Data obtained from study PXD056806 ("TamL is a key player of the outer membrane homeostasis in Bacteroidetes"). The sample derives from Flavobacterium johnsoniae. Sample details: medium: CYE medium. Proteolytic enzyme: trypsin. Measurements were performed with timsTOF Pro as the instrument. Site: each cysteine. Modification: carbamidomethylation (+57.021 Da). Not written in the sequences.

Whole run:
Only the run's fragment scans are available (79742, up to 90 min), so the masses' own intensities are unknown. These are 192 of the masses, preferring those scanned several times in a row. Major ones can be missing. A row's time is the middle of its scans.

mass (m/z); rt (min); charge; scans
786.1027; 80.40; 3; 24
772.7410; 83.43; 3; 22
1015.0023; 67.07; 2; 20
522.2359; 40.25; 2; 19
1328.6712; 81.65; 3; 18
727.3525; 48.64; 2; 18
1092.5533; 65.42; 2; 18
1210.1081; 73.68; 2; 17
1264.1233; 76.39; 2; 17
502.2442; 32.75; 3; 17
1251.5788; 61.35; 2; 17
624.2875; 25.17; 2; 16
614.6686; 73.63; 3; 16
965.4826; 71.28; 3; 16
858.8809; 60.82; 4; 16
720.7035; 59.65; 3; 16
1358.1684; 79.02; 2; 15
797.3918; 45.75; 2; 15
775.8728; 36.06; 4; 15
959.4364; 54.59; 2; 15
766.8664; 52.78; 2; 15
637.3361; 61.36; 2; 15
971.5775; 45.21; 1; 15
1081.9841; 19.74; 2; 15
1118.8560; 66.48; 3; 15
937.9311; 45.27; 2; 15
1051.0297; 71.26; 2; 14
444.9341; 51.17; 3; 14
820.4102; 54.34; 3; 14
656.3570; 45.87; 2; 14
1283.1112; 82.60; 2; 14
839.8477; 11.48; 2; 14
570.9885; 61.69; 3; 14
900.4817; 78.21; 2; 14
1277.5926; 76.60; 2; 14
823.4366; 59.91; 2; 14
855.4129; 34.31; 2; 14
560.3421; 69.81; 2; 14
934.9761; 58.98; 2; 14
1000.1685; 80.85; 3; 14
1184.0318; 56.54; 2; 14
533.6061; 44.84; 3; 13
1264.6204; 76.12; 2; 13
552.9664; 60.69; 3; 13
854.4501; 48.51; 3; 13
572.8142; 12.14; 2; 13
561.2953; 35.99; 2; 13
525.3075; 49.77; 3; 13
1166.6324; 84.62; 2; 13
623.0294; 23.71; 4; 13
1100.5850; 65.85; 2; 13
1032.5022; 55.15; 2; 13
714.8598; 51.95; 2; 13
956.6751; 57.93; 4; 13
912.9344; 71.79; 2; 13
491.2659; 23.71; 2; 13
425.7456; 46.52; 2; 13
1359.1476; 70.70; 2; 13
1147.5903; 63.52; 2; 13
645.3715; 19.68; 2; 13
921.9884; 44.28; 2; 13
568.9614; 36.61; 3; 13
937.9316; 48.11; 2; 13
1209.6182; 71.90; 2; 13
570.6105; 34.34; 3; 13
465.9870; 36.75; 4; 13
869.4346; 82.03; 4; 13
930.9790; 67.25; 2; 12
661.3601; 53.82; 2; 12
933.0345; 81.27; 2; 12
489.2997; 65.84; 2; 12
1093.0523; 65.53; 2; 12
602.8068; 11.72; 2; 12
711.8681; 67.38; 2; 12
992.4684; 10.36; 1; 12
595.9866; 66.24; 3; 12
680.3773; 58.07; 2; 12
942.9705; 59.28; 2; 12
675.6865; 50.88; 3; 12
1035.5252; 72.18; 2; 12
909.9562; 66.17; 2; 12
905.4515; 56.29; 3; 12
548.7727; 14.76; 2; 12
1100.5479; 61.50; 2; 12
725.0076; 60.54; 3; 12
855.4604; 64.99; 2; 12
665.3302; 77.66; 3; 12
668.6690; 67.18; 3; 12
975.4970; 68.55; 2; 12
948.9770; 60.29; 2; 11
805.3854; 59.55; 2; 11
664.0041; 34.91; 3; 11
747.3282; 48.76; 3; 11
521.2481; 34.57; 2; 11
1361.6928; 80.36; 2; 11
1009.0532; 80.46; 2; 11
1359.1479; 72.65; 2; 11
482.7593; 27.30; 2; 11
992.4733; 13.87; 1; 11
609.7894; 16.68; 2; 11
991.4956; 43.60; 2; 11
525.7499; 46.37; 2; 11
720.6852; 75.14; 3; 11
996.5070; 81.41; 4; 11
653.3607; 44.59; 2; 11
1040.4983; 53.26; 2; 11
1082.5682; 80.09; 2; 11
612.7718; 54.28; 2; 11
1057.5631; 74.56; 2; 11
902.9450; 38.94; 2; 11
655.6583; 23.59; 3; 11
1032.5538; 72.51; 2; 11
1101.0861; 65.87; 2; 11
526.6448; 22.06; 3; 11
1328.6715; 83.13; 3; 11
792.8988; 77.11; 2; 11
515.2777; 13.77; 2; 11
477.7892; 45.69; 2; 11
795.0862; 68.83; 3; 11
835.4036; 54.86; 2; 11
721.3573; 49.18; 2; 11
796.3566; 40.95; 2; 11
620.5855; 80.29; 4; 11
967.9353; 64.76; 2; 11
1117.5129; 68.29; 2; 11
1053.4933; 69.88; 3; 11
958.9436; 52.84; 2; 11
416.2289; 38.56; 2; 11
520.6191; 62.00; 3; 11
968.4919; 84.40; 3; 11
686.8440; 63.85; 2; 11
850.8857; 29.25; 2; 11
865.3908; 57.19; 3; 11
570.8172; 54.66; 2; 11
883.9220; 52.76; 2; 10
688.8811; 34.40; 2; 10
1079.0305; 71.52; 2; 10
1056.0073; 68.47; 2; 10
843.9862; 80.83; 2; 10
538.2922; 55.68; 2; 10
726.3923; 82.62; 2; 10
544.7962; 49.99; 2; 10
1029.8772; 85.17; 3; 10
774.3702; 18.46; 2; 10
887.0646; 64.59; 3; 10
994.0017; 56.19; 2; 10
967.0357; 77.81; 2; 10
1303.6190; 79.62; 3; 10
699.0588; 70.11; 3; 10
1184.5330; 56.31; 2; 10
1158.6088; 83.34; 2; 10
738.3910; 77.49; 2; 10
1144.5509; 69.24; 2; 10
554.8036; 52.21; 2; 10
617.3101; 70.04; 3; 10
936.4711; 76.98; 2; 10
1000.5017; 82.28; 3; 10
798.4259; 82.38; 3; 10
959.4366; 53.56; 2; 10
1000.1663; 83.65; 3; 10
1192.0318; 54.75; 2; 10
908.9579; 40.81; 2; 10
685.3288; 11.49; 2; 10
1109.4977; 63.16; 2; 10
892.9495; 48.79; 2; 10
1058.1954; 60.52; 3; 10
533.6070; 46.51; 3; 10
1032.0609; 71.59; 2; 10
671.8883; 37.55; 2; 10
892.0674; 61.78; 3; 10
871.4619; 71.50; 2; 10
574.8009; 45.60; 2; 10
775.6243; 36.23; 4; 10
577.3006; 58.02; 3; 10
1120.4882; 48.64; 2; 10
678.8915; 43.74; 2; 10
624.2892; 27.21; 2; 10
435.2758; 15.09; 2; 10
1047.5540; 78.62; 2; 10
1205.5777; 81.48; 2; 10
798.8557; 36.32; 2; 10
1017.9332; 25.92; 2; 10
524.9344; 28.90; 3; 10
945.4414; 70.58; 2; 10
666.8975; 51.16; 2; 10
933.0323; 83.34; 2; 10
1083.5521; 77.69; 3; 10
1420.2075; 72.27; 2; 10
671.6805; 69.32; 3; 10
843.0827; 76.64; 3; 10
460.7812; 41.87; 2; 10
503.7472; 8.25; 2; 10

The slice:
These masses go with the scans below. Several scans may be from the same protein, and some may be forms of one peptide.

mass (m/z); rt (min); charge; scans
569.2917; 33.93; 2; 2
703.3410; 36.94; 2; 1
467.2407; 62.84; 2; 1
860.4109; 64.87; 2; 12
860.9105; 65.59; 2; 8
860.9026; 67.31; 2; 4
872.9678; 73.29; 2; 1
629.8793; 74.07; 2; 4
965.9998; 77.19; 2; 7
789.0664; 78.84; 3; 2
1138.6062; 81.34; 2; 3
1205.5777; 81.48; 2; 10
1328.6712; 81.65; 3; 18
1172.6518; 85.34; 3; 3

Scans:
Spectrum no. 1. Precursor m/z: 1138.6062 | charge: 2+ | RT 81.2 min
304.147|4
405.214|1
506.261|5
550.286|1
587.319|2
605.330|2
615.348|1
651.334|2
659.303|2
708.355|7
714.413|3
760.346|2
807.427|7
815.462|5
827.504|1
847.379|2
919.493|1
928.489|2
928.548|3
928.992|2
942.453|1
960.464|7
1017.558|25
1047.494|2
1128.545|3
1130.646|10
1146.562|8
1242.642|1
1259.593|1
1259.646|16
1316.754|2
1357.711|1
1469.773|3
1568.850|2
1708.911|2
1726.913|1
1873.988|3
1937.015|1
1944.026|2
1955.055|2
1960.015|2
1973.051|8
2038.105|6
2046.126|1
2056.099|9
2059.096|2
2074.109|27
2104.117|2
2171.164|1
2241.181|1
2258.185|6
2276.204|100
Ions assigned: 2276.204 precursor; 2074.109 b20; 1017.558 y10; 1259.646 b12; 1130.646 y11; 2056.099 b20-H2O; 1973.051 b19; 1146.562 b11; 960.464 b9; 708.355 y7; 807.427 y8; 304.147 y3; 1873.988 b18; 1128.545 b11-H2O; 1469.773 b14; 1568.850 b15; 1047.494 b10; 928.992 b18-NH3 2+; 1316.754 y13; 1955.055 b19-H2O; 659.303 b6; 928.489 b18-H2O 2+; 1708.911 b17-H2O; 760.346 b7; 847.379 b8; 651.334 y6; 2104.117 y20; 550.286 y5; 942.453 b9-H2O; 1726.913 b17; 2171.164 b21; 405.214 int VGTF; 615.348 int PIVGTF
Proposed peptide: TADEKNTSLSVLPIVGTFVTPS
Confidence in the match: 99%
From: Uncharacterized protein (Fjoh_3442, A5FEB7)

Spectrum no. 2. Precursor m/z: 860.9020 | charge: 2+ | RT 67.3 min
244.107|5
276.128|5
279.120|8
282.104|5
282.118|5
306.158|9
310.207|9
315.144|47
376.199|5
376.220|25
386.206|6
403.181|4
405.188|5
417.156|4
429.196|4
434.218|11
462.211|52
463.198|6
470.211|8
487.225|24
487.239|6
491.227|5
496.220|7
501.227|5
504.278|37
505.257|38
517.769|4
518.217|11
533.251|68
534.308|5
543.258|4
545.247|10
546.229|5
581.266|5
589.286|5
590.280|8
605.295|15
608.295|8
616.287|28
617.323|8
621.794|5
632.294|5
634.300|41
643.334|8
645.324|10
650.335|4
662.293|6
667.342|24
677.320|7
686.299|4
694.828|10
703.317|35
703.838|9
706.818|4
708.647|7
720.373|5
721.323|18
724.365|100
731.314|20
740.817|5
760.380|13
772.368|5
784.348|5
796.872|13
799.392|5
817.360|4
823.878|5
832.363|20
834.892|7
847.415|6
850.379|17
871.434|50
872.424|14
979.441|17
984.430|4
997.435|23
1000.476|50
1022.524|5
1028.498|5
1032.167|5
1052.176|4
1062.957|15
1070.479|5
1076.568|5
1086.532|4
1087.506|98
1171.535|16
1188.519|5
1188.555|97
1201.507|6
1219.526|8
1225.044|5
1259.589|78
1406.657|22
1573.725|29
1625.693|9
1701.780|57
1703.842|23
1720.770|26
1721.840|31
Ions assigned: 724.365 y6; 1087.506 y9; 1188.555 y10; 1259.589 y11; 533.251 b5; 462.211 b4; 1000.476 y8; 871.434 y7; 315.144 b3; 634.300 b6; 505.257 a5; 504.278 y4; 703.317 b7-H2O; 616.287 b6-H2O; 376.220 y3; 667.342 y5; 997.435 b9; 1406.657 y12; 832.363 b8-H2O; 721.323 b7; 979.441 b9-H2O; 850.379 b8; 1171.535 y10-NH3; 796.872 y13 2+; 434.218 a4; 694.828 y12-H2O 2+; 703.838 y12 2+; 496.220 int FGYQ; 1070.479 y9-NH3; 823.878 y14-NH3 2+
Proposed peptide: GAWFATSQ(deam)FGYQQTK
Confidence in the match: 99%
From: Uncharacterized protein (Fjoh_3442, A5FEB7)

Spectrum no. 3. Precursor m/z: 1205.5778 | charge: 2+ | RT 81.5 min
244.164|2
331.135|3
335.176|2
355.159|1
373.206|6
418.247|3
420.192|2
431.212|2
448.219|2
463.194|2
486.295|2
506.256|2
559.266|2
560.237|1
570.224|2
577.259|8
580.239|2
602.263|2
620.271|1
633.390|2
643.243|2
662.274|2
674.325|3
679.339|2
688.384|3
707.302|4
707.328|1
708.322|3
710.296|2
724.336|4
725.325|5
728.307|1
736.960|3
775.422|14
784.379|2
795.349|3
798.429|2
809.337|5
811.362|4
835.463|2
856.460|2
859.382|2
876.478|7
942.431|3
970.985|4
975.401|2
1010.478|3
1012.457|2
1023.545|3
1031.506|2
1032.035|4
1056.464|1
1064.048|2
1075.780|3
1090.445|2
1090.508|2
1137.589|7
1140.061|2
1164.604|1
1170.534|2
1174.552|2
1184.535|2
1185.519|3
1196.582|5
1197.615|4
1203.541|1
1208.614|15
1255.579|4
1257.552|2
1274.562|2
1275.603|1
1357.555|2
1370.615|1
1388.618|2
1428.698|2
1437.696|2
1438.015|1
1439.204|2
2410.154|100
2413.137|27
Ions assigned: 2410.154 precursor; 1208.614 y11; 775.422 y7; 577.259 b5; 1137.589 y10; 876.478 y8; 373.206 y3; 1196.582 precursor-H2O 2+; 707.302 b6-NH3; 811.362 b7; 724.336 b6; 1255.579 b11-H2O; 331.135 b3-H2O; 688.384 y6; 1023.545 y9; 1185.519 b10-NH3; 1184.535 b10-H2O; 448.219 b4; 486.295 y4; 1140.061 y20-NH3 2+; 244.164 y2; 1031.506 y18 2+; 1370.615 b12-NH3; 560.237 b5-NH3
Proposed peptide: NFSVEFSYDLANFTSTTLEPK
Confidence in the match: 85%
Also possible: NFSVEFSYDLANFTSTTIEPK (15%)
I/L variants: identical fragment masses.
From: Uncharacterized protein (Fjoh_3442, A5FEB7)

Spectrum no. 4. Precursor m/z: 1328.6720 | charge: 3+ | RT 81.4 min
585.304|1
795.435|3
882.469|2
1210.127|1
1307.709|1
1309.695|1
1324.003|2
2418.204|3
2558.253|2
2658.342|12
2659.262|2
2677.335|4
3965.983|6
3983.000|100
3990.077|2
Ions assigned: 3983.000 precursor; 2418.204 b23; 795.435 y7; 2558.253 y24; 882.469 y8; 2659.262 b26-NH3; 1307.709 y12; 585.304 y5
Proposed peptide: TTVTNFGLAHVANVDPFYNTALAGSNPNLTSPLSFGFK with an M+1 precursor
Confidence in the match: 55%
From: Uncharacterized protein (Fjoh_3442, A5FEB7), if the peptide is right

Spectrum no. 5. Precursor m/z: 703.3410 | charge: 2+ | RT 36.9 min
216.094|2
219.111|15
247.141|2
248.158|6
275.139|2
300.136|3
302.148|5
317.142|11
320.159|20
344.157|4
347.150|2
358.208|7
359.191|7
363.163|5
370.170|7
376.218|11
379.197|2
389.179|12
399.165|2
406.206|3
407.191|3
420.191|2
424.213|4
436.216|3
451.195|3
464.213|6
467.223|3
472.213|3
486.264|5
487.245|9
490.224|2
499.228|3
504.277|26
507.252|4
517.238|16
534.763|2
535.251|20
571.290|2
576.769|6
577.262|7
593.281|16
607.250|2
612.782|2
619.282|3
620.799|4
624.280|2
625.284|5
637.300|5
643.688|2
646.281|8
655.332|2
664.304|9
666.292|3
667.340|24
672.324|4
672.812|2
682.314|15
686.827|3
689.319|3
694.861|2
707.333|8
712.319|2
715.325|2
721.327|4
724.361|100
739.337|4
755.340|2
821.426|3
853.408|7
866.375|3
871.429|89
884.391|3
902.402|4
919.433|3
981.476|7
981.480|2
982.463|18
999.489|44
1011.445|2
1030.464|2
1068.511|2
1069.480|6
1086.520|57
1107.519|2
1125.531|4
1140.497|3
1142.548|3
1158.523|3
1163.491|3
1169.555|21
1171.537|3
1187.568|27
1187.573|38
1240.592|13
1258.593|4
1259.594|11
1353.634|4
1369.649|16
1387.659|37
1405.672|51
Relative to scan 2, this peptide measures about 315.12 Da lighter. Recurring here: scan 2's y3, y4, y5, y6 and y7. Moved by the same mass: that scan's b8 to 535.251 (b5 here), b9 to 682.314 (b6 here).
Ions assigned: 724.361 y6; 871.429 y7; 1086.520 y9; 1405.672 precursor; 999.489 y8; 1187.568 y10; 504.277 y4; 667.340 y5; 1169.555 y10-H2O; 320.159 b3; 535.251 b5; 982.463 y8-NH3; 517.238 b5-H2O; 219.111 b2; 682.314 b6; 1240.592 y11-H2O; 389.179 b4-H2O; 317.142 int TSQ; 376.218 y3; 487.245 y4-NH3; 664.304 b6-H2O; 707.333 y6-NH3; 358.208 y3-H2O; 359.191 y3-NH3; 464.213 int TSQF; 248.158 y2; 486.264 y4-H2O; 363.163 int SQF; 302.148 b3-H2O; 507.252 a5; 739.337 b7; 620.799 y11-H2O 2+; 1258.593 y11; 902.402 b8; 721.327 b7-H2O; 884.391 b8-H2O; 407.191 b4; 436.216 y7 2+; 1158.523 b10; 1140.497 b10-H2O; 1030.464 b9; 981.480 y8-H2O; 1068.511 y9-H2O; 379.197 a4; 534.763 y9-H2O 2+
Proposed peptide: FATSQFGYQQTK
Confidence in the match: 99%
From: Uncharacterized protein (Fjoh_3442, A5FEB7)

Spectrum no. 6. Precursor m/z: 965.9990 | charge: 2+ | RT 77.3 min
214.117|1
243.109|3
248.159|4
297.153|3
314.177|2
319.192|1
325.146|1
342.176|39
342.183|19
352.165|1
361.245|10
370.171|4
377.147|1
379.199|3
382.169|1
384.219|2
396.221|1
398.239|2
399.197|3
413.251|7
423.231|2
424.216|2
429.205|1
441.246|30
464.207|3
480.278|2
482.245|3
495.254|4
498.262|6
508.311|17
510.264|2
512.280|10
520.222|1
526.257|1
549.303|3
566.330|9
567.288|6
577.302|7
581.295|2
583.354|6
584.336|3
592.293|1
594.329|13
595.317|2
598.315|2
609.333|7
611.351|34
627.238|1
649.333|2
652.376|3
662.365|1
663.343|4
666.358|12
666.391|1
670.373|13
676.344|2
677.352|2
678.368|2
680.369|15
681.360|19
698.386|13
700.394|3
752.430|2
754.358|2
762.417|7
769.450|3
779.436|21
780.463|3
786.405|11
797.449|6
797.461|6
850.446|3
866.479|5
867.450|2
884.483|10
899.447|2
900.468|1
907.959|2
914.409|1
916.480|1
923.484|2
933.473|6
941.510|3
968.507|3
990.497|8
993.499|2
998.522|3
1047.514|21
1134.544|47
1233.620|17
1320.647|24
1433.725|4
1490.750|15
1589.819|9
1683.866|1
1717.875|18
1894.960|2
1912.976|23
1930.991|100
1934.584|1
Ions assigned: 1930.991 precursor; 1134.544 y10; 342.176 b3; 611.351 b6; 441.246 b4; 1320.647 y12; 1047.514 y9; 779.436 b8-H2O; 681.360 b7-NH3; 1717.875 y16; 508.311 y4; 1233.620 y11; 680.369 b7-H2O; 1490.750 y14; 594.329 b6-NH3; 698.386 b7; 786.405 y6; 361.245 y3; 884.483 b9; 1589.819 y15; 990.497 y8; 413.251 a4; 933.473 y7; 498.262 b5; 797.449 b8; 583.354 a6; 866.479 b9-H2O; 248.159 y2; 1433.725 y13; 399.197 int NQVG; 243.109 int NQ; 941.510 b10; 850.446 y16-H2O 2+; 998.522 b11; 424.216 b4-NH3; 867.450 b9-NH3; 314.177 a3; 423.231 b4-H2O; 398.239 int QVGL; 923.484 b10-H2O; 907.959 y17-NH3 2+; 214.117 b2; 1683.866 b16; 377.147 int GGFD; 916.480 y17 2+; 325.146 b3-NH3
Proposed peptide: VNQVGLSVSGGFDYFITK
Confidence in the match: 99%
From: Uncharacterized protein (Fjoh_3442, A5FEB7)

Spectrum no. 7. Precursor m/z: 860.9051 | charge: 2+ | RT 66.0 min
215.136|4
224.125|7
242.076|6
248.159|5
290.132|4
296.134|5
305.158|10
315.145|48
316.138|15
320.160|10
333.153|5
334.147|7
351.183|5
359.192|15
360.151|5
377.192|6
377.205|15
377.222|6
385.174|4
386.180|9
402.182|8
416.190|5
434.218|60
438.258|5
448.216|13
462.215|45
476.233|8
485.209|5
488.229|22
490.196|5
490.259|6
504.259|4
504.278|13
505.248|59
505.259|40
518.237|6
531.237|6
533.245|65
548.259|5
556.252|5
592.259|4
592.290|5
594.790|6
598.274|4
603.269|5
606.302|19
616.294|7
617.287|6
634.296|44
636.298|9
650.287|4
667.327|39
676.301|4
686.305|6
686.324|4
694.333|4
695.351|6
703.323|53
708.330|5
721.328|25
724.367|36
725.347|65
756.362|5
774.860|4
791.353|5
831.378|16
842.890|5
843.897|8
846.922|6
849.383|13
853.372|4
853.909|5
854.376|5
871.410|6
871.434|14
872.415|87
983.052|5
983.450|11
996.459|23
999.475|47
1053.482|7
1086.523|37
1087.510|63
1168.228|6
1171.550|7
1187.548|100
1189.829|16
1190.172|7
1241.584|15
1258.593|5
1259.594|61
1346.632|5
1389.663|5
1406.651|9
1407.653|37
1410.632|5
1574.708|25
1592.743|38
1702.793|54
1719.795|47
Same precursor as scan 2. A modification may sit on another residue here, which would move the fragments between the two sites. The peaks in common include scan 2's b3, b4, b5, b6, b7, y9, y11 and y12.
Ions assigned: 872.415 y7; 725.347 y6; 533.245 b5; 1087.510 y9; 1259.594 y11; 434.218 a4; 703.323 b7-H2O; 315.145 b3; 462.215 b4; 634.296 b6; 505.259 y4; 1592.743 y13; 1574.708 b14; 721.328 b7; 996.459 b9; 488.229 y4-NH3; 606.302 a6; 831.378 b8-H2O; 1241.584 y11-H2O; 359.192 y3-H2O; 377.205 y3; 849.383 b8; 983.450 y8-NH3; 320.160 int FAT; 1406.651 y12; 476.233 int AWFA; 1171.550 y10-NH3; 1053.482 b10; 616.294 b6-H2O; 594.790 y10 2+; 248.159 y2; 708.330 y6-NH3
Proposed peptide: GAWFATSQFGYQQ(deam)TK
Confidence in the match: 90%
From: Uncharacterized protein (Fjoh_3442, A5FEB7)

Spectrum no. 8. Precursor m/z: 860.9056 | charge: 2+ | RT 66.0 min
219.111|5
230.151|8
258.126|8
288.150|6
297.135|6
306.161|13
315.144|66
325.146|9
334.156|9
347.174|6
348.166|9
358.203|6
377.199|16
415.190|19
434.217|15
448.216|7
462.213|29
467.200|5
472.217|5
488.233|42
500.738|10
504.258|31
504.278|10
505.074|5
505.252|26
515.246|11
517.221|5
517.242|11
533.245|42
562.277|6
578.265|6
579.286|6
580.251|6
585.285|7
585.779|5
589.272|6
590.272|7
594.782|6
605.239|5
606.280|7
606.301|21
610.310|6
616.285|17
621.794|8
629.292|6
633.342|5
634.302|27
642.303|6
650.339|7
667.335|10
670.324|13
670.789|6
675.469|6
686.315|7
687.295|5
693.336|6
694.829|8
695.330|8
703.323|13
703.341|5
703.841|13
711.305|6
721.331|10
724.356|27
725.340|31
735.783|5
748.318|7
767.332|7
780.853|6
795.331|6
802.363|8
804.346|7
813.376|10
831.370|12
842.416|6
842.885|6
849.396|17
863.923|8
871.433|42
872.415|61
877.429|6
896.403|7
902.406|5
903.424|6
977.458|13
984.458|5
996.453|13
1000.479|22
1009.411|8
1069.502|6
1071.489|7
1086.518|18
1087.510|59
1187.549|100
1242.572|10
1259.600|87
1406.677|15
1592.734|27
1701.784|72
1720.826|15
The same precursor as scan 7 and at about the same time. Recurring here: scan 7's y4, y6, y7, y9, y10 2+, y11, y12 and y13.
Ions assigned: 1259.600 y11; 315.144 b3; 872.415 y7; 1087.510 y9; 533.245 b5; 488.233 y4-NH3; 725.340 y6; 462.213 b4; 634.302 b6; 1592.734 y13; 505.252 y4; 1000.479 y8; 606.301 a6; 616.285 b6-H2O; 849.396 b8; 377.199 y3; 1406.677 y12; 434.217 a4; 703.323 b7-H2O; 306.161 int WF-CO; 703.841 y12 2+; 996.453 b9; 831.370 b8-H2O; 515.246 b5-H2O; 1242.572 y11-NH3; 721.331 b7; 500.738 y8 2+; 334.156 int WF; 621.794 y11-NH3 2+; 258.126 int AW; 230.151 y2-H2O; 694.829 y12-H2O 2+; 695.330 y12-NH3 2+; 693.336 a7; 1069.502 y9-H2O; 594.782 y10 2+; 297.135 b3-H2O; 585.779 y10-H2O 2+; 219.111 int FA
Proposed peptide: GAWFATSQFGYQQ(deam)TK
Confidence in the match: 90%
From: Uncharacterized protein (Fjoh_3442, A5FEB7)

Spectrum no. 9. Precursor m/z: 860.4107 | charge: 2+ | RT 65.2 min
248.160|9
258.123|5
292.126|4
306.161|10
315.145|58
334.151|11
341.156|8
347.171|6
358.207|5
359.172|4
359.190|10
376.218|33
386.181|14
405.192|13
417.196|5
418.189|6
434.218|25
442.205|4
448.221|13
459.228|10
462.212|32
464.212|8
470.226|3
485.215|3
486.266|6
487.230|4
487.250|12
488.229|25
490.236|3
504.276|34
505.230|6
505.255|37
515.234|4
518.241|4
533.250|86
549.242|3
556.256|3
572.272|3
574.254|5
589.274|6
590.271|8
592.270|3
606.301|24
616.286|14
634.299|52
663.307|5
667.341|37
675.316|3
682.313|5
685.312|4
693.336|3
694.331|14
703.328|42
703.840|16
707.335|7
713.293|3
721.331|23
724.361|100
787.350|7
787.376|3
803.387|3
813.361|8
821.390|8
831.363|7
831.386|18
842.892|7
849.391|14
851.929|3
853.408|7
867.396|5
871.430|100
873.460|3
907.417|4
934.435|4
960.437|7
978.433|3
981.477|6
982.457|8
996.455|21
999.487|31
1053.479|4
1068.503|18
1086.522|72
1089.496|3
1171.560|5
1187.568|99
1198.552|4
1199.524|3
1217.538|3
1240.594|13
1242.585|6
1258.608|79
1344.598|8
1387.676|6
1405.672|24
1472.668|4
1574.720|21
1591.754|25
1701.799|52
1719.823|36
Against scan 2, this peptide measures about 0.98 Da lighter. Shared peaks include scan 2's b5, b6, b7, y3, y4, y5, y6 and y7. Moved by the same mass: that scan's b8 to 849.391, b9 to 996.455, y8 to 999.487, y9 to 1086.522, y10 to 1187.568.
Ions assigned: 724.361 y6; 871.430 y7; 1187.568 y10; 533.250 b5; 1258.608 y11; 1086.522 y9; 315.145 b3; 634.299 b6; 505.255 a5; 667.341 y5; 504.276 y4; 376.218 y3; 462.212 b4; 999.487 y8; 434.218 a4; 1591.754 y13; 1405.672 y12; 606.301 a6; 721.331 b7; 996.455 b9; 1574.720 y13-NH3; 1068.503 y9-H2O; 694.331 y12-H2O 2+; 849.391 b8; 616.286 b6-H2O; 1240.594 y11-H2O; 405.192 int AWF; 487.250 y4-NH3; 359.190 y3-NH3; 248.160 y2; 464.212 int TSQF; 982.457 y8-NH3; 1344.598 b12; 821.390 a8; 707.335 y6-NH3; 981.477 y8-H2O; 486.266 y4-H2O; 258.123 int AW; 358.207 y3-H2O; 1472.668 b13; 515.234 b5-H2O; 292.126 int YQ; 1053.479 b10; 787.376 y13-H2O 2+; 1199.524 b11-NH3; 693.336 a7
Proposed peptide: GAWFATSQFGYQQTK
Confidence in the match: 99%
From: Uncharacterized protein (Fjoh_3442, A5FEB7)

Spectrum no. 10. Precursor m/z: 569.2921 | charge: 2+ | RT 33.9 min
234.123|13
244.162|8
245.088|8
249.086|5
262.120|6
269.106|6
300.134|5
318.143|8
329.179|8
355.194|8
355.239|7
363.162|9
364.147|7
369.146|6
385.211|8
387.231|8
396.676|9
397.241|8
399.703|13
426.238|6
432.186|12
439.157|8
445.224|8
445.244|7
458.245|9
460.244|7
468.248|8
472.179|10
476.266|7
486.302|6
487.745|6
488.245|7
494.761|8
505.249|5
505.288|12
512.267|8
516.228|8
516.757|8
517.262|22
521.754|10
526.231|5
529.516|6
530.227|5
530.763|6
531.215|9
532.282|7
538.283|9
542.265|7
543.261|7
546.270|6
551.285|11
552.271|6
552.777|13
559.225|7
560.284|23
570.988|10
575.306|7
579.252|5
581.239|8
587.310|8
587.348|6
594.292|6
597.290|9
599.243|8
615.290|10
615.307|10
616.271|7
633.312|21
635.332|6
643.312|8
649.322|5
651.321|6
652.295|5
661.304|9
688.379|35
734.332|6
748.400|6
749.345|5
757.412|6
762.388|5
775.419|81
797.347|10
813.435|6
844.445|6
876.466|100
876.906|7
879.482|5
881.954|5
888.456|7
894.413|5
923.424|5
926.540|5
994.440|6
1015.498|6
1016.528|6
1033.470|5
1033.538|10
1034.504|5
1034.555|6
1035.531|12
Ions assigned: 876.466 y8; 775.419 y7; 688.379 y6; 560.284 precursor-H2O 2+; 234.123 a2; 432.186 b4-H2O; 363.162 b3; 512.267 y9 2+; 355.194 y3-H2O; 244.162 y2; 245.088 b2-NH3; 486.302 y4; 587.348 y5; 262.120 b2; 757.412 y7-H2O; 894.413 b8; 652.295 b6
Proposed peptide: NFTSTTLEPK
Confidence in the match: 50%
Also possible: NFTSTTIEPK (50%)
I/L variants: identical fragment masses.
From: Uncharacterized protein (Fjoh_3442, A5FEB7)

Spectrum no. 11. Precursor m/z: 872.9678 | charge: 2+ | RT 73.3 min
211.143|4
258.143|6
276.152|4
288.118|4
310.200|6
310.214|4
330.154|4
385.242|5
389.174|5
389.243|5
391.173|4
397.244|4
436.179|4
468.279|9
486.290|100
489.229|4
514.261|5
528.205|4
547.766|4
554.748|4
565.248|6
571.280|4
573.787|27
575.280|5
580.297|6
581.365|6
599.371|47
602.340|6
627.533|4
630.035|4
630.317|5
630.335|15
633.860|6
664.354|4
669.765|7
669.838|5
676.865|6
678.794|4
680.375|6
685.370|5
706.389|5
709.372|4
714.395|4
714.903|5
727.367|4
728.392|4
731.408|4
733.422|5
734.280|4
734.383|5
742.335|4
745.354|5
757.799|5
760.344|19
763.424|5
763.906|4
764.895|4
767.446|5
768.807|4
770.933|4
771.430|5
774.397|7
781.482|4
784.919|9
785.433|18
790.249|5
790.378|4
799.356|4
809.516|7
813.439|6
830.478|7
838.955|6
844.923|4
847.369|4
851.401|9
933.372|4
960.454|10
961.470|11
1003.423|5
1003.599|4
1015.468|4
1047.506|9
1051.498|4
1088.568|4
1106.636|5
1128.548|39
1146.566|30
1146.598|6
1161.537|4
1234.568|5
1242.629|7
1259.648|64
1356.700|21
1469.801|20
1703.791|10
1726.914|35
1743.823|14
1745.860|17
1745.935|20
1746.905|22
Relative to scan 1, the neutral mass is about 531.28 Da lighter. The peaks in common include scan 1's b7, b8, b9, b10, b11, b12 and b14. Moved by the same mass: that scan's y8 to 276.152 (y3 here), y10 to 486.290 (y5 here), y11 to 599.371 (y6 here).
Ions assigned: 486.290 y5; 1259.648 b12; 599.371 y6; 1128.548 b11-H2O; 1146.566 b11; 573.787 b11 2+; 1356.700 b13; 1469.801 b14; 760.344 b7; 630.335 b12 2+; 960.454 b9; 784.919 b15 2+; 1047.506 b10; 468.279 y5-H2O; 1242.629 b12-NH3; 581.365 y6-H2O; 813.439 b16 2+; 258.143 y3-H2O; 389.243 y4; 669.838 b13-H2O 2+; 310.214 int VLP; 211.143 int LP; 847.369 b8; 397.244 int SVLP; 742.335 b7-H2O; 276.152 y3; 288.118 b3
Proposed peptide: TADEKNTSLSVLPIVGT
Confidence in the match: 99%
From: Uncharacterized protein (Fjoh_3442, A5FEB7)

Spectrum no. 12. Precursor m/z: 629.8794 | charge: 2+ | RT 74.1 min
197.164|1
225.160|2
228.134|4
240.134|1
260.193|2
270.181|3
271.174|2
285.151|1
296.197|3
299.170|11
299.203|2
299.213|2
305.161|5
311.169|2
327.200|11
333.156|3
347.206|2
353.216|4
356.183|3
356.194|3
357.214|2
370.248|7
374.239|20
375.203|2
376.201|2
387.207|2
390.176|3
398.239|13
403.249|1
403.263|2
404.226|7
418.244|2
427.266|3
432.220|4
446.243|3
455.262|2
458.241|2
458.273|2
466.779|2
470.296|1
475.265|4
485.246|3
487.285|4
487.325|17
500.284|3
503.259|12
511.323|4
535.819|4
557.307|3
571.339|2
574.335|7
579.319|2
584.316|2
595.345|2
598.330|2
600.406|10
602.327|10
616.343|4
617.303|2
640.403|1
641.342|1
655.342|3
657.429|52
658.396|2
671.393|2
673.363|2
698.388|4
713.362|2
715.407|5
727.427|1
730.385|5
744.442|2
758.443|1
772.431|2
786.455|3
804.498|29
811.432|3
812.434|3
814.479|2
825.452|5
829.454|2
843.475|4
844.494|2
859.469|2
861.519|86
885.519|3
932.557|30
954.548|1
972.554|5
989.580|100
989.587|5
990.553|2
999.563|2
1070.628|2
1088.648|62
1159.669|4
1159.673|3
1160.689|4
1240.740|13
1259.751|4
Ions assigned: 989.580 y10; 861.519 y8; 1088.648 y11; 657.429 y6; 932.557 y9; 804.498 y7; 374.239 y3; 487.325 y4; 398.239 b5; 299.170 int AVGA; 327.200 b4; 602.327 b7; 600.406 y5; 574.335 a7; 370.248 a5; 972.554 y10-NH3; 228.134 int IN; 427.266 a6; 270.181 b3; 333.156 int GAGF; 1159.673 y12; 885.519 b10; 260.193 y2; 844.494 y8-NH3; 999.563 b11; 772.431 b9; 744.442 a9; 375.203 int GFGL; 584.316 b7-H2O; 458.273 y9-NH3 2+; 466.779 y9 2+; 357.214 y3-NH3; 455.262 b6; 470.296 y4-NH3; 640.403 y6-NH3; 641.342 b8-H2O
Proposed peptide: VAVGAGFGLINIK
Confidence in the match: 99%
From: Uncharacterized protein (Fjoh_3442, A5FEB7)

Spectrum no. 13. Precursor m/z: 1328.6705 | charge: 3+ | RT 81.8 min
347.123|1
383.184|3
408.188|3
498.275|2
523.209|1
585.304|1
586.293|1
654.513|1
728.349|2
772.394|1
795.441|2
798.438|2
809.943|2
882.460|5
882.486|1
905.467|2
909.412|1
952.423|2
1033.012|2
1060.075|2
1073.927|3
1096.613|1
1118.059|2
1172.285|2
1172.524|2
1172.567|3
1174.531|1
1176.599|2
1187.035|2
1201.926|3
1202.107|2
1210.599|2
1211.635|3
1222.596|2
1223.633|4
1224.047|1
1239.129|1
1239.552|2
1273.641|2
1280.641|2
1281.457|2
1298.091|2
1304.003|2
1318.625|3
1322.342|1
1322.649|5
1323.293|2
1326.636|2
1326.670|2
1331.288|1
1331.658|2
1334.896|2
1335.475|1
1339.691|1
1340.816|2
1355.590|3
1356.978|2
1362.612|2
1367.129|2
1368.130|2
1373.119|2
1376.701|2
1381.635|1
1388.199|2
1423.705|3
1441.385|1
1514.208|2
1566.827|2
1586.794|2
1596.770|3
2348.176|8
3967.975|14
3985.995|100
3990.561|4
Ions assigned: 882.460 y8; 1322.649 precursor-H2O 3+; 1211.635 y11; 1326.670 b13; 1586.794 b31-NH3 2+; 1222.596 y23 2+; 795.441 y7; 905.467 b9; 498.275 y4; 1096.613 y10; 585.304 y5
Proposed peptide: TTVTNFGLAHVANVDPFYNTALAGSNPN(deam)LTSPLSFGFK
Confidence in the match: 30%
Also possible: TTVTNFGLAHVANVDPFYN(deam)TALAGSNPNLTSPLSFGFK (20%)
The fragments leave the site open.
From: Uncharacterized protein (Fjoh_3442, A5FEB7), if the peptide is right

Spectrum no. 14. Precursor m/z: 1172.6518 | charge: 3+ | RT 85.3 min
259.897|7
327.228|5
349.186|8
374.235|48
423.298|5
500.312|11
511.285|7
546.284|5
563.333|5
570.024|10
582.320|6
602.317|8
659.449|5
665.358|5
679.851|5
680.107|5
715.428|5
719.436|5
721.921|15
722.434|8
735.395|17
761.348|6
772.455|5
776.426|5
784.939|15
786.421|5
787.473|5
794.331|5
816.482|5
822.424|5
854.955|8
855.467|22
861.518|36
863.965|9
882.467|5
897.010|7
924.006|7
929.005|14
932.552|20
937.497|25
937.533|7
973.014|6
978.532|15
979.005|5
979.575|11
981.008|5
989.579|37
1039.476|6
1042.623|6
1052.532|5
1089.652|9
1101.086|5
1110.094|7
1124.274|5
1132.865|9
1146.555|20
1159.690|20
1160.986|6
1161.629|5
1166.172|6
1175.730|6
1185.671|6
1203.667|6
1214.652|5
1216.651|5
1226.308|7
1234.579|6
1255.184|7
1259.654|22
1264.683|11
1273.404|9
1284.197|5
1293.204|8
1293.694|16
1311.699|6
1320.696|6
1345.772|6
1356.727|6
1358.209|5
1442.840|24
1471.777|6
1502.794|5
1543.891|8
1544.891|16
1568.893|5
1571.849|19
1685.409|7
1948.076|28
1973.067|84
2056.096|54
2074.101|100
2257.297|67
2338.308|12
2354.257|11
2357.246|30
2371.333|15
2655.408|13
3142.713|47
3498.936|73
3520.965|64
Against scan 1, the neutral mass is about 1239.74 Da heavier. The peaks in common include that scan's b11, b12, b19 and b20. Moved by the same mass: that scan's y3 to 1543.891 (y16 here), y7 to 1948.076 (y20 here), y10 to 2257.297 (y23 here).
Ions assigned: 2074.101 b20; 1973.067 b19; 2257.297 y23; 2056.096 b20-H2O; 374.235 y3; 3142.713 b32; 989.579 y10; 861.518 y8; 2357.246 b23; 1948.076 y20; 937.497 b18 2+; 1442.840 y15; 855.467 b17-NH3 2+; 1259.654 b12; 1146.555 b11; 1159.690 y12; 932.552 y9; 1571.849 b32 2+; 735.395 b14 2+; 978.532 b19-NH3 2+; 721.921 y15 2+; 784.939 b15 2+; 2655.408 b27; 863.965 b17 2+; 854.955 b17-H2O 2+; 1543.891 y16; 511.285 int PSVAVG; 1255.184 b25-H2O 2+; 1685.409 b34 2+; 937.533 y19-NH3 2+; 1345.772 y14; 1185.671 y24 2+; 1356.727 b13; 1214.652 b24 2+; 1284.197 b26-NH3 2+; 423.298 int VLPI; 776.426 b15-NH3 2+; 772.455 y16 2+; 787.473 y7-NH3
Proposed peptide: TADEKNTSLSVLPIVGTFVTPSVAVGAGFGLINIK
Confidence in the match: 99%
From: Uncharacterized protein (Fjoh_3442, A5FEB7)

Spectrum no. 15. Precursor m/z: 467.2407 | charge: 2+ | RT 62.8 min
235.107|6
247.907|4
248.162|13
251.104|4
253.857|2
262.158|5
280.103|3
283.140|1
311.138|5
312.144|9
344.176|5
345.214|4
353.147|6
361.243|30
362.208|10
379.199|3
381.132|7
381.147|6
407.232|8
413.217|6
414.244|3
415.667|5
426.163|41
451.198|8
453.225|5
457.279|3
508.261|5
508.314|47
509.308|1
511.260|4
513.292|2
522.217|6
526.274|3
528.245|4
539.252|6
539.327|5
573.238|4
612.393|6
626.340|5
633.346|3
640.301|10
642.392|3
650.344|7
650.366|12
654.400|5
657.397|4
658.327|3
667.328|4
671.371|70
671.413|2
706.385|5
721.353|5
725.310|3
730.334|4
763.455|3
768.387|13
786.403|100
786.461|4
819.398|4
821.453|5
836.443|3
Relative to scan 6, the neutral mass is about 997.52 Da lighter. The peaks in common include scan 6's y2, y3, y4 and y6.
Ions assigned: 786.403 y6; 671.371 y5; 508.314 y4; 426.163 b3; 361.243 y3; 248.162 y2; 768.387 y6-H2O; 362.208 int FIT; 539.252 int DYFI; 235.107 a2; 311.138 int YF; 573.238 b4
Proposed peptide: FDYFITK
Confidence in the match: 98%
From: Uncharacterized protein (Fjoh_3442, A5FEB7)

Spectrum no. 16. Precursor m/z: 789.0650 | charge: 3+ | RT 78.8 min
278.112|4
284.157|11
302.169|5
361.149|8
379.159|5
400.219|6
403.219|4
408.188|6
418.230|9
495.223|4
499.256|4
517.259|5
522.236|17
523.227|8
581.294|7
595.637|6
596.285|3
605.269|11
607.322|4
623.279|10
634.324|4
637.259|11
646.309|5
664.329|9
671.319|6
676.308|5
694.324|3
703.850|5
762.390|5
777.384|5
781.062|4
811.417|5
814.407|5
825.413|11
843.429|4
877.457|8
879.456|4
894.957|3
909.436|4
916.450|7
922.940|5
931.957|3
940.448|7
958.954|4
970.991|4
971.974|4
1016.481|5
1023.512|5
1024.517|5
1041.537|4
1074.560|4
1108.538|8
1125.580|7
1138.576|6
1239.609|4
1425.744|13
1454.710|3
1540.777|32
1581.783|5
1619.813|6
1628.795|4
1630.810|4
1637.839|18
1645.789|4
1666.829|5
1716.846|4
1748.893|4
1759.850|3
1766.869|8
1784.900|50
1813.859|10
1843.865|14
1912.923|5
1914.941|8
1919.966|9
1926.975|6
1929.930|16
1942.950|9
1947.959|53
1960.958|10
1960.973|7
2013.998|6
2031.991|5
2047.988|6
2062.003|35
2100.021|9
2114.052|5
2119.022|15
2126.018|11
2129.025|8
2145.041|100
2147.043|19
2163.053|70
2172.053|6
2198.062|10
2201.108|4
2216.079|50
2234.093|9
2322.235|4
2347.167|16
Ions assigned: 2145.041 b20-H2O; 2163.053 b20; 1947.959 b18; 2216.079 b21-H2O; 1784.900 b17; 2062.003 b19; 1540.777 b15; 1637.839 b16; 522.236 int PFYN; 1425.744 b14; 825.413 y7; 284.157 b3-H2O; 623.279 int PFYNT; 1919.966 a18; 418.230 y4; 664.329 b6; 2234.093 b21; 1766.869 b17-H2O; 361.149 int YNT-H2O; 1108.538 b21-H2O 2+; 940.448 y8; 581.294 y5; 916.450 y17-NH3 2+; 1619.813 b16-H2O; 400.219 y4-H2O; 302.169 b3; 1024.517 b10-H2O; 1023.512 y19-H2O 2+; 379.159 int YNT; 517.259 b5; 814.407 y15-NH3 2+; 499.256 b5-H2O; 278.112 int YN; 403.219 b4; 694.324 int PFYNTA
Proposed peptide: TTVTNFGLAHVANVDPFYNTAL
Confidence in the match: 99%
From: Uncharacterized protein (Fjoh_3442, A5FEB7)

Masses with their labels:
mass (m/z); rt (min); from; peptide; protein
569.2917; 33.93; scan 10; NFTSTTLEPK (I or L uncertain); Uncharacterized protein (A5FEB7)
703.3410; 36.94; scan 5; FATSQFGYQQTK; Uncharacterized protein (A5FEB7)
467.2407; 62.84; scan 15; FDYFITK; Uncharacterized protein (A5FEB7)
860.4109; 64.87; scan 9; GAWFATSQFGYQQTK; Uncharacterized protein (A5FEB7)
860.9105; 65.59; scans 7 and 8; GAWFATSQFGYQQ(deam)TK; Uncharacterized protein (A5FEB7)
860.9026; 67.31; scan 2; GAWFATSQ(deam)FGYQQTK; Uncharacterized protein (A5FEB7)
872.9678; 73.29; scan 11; TADEKNTSLSVLPIVGT; Uncharacterized protein (A5FEB7)
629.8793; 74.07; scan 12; VAVGAGFGLINIK; Uncharacterized protein (A5FEB7)
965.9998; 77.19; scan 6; VNQVGLSVSGGFDYFITK; Uncharacterized protein (A5FEB7)
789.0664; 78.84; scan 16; TTVTNFGLAHVANVDPFYNTAL; Uncharacterized protein (A5FEB7)
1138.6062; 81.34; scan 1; TADEKNTSLSVLPIVGTFVTPS; Uncharacterized protein (A5FEB7)
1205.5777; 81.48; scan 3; NFSVEFSYDLANFTSTTLEPK; Uncharacterized protein (A5FEB7)
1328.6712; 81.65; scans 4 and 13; TTVTNFGLAHVANVDPFYNTALAGSNPNLTSPLSFGFK with an M+1 precursor (uncertain); Uncharacterized protein (A5FEB7), if the peptide is right
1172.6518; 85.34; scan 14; TADEKNTSLSVLPIVGTFVTPSVAVGAGFGLINIK; Uncharacterized protein (A5FEB7)

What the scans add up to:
- Scans 1, 2, 3, 5, 6, 7, 8, 9, 10, 11, 12, 14, 15 and 16: 11 peptides of Uncharacterized protein (Fjoh_3442, A5FEB7). These scans cover residues 28-77, 129-167 and 172-193 of its 212 residues. Scans 4 and 13 may belong here too.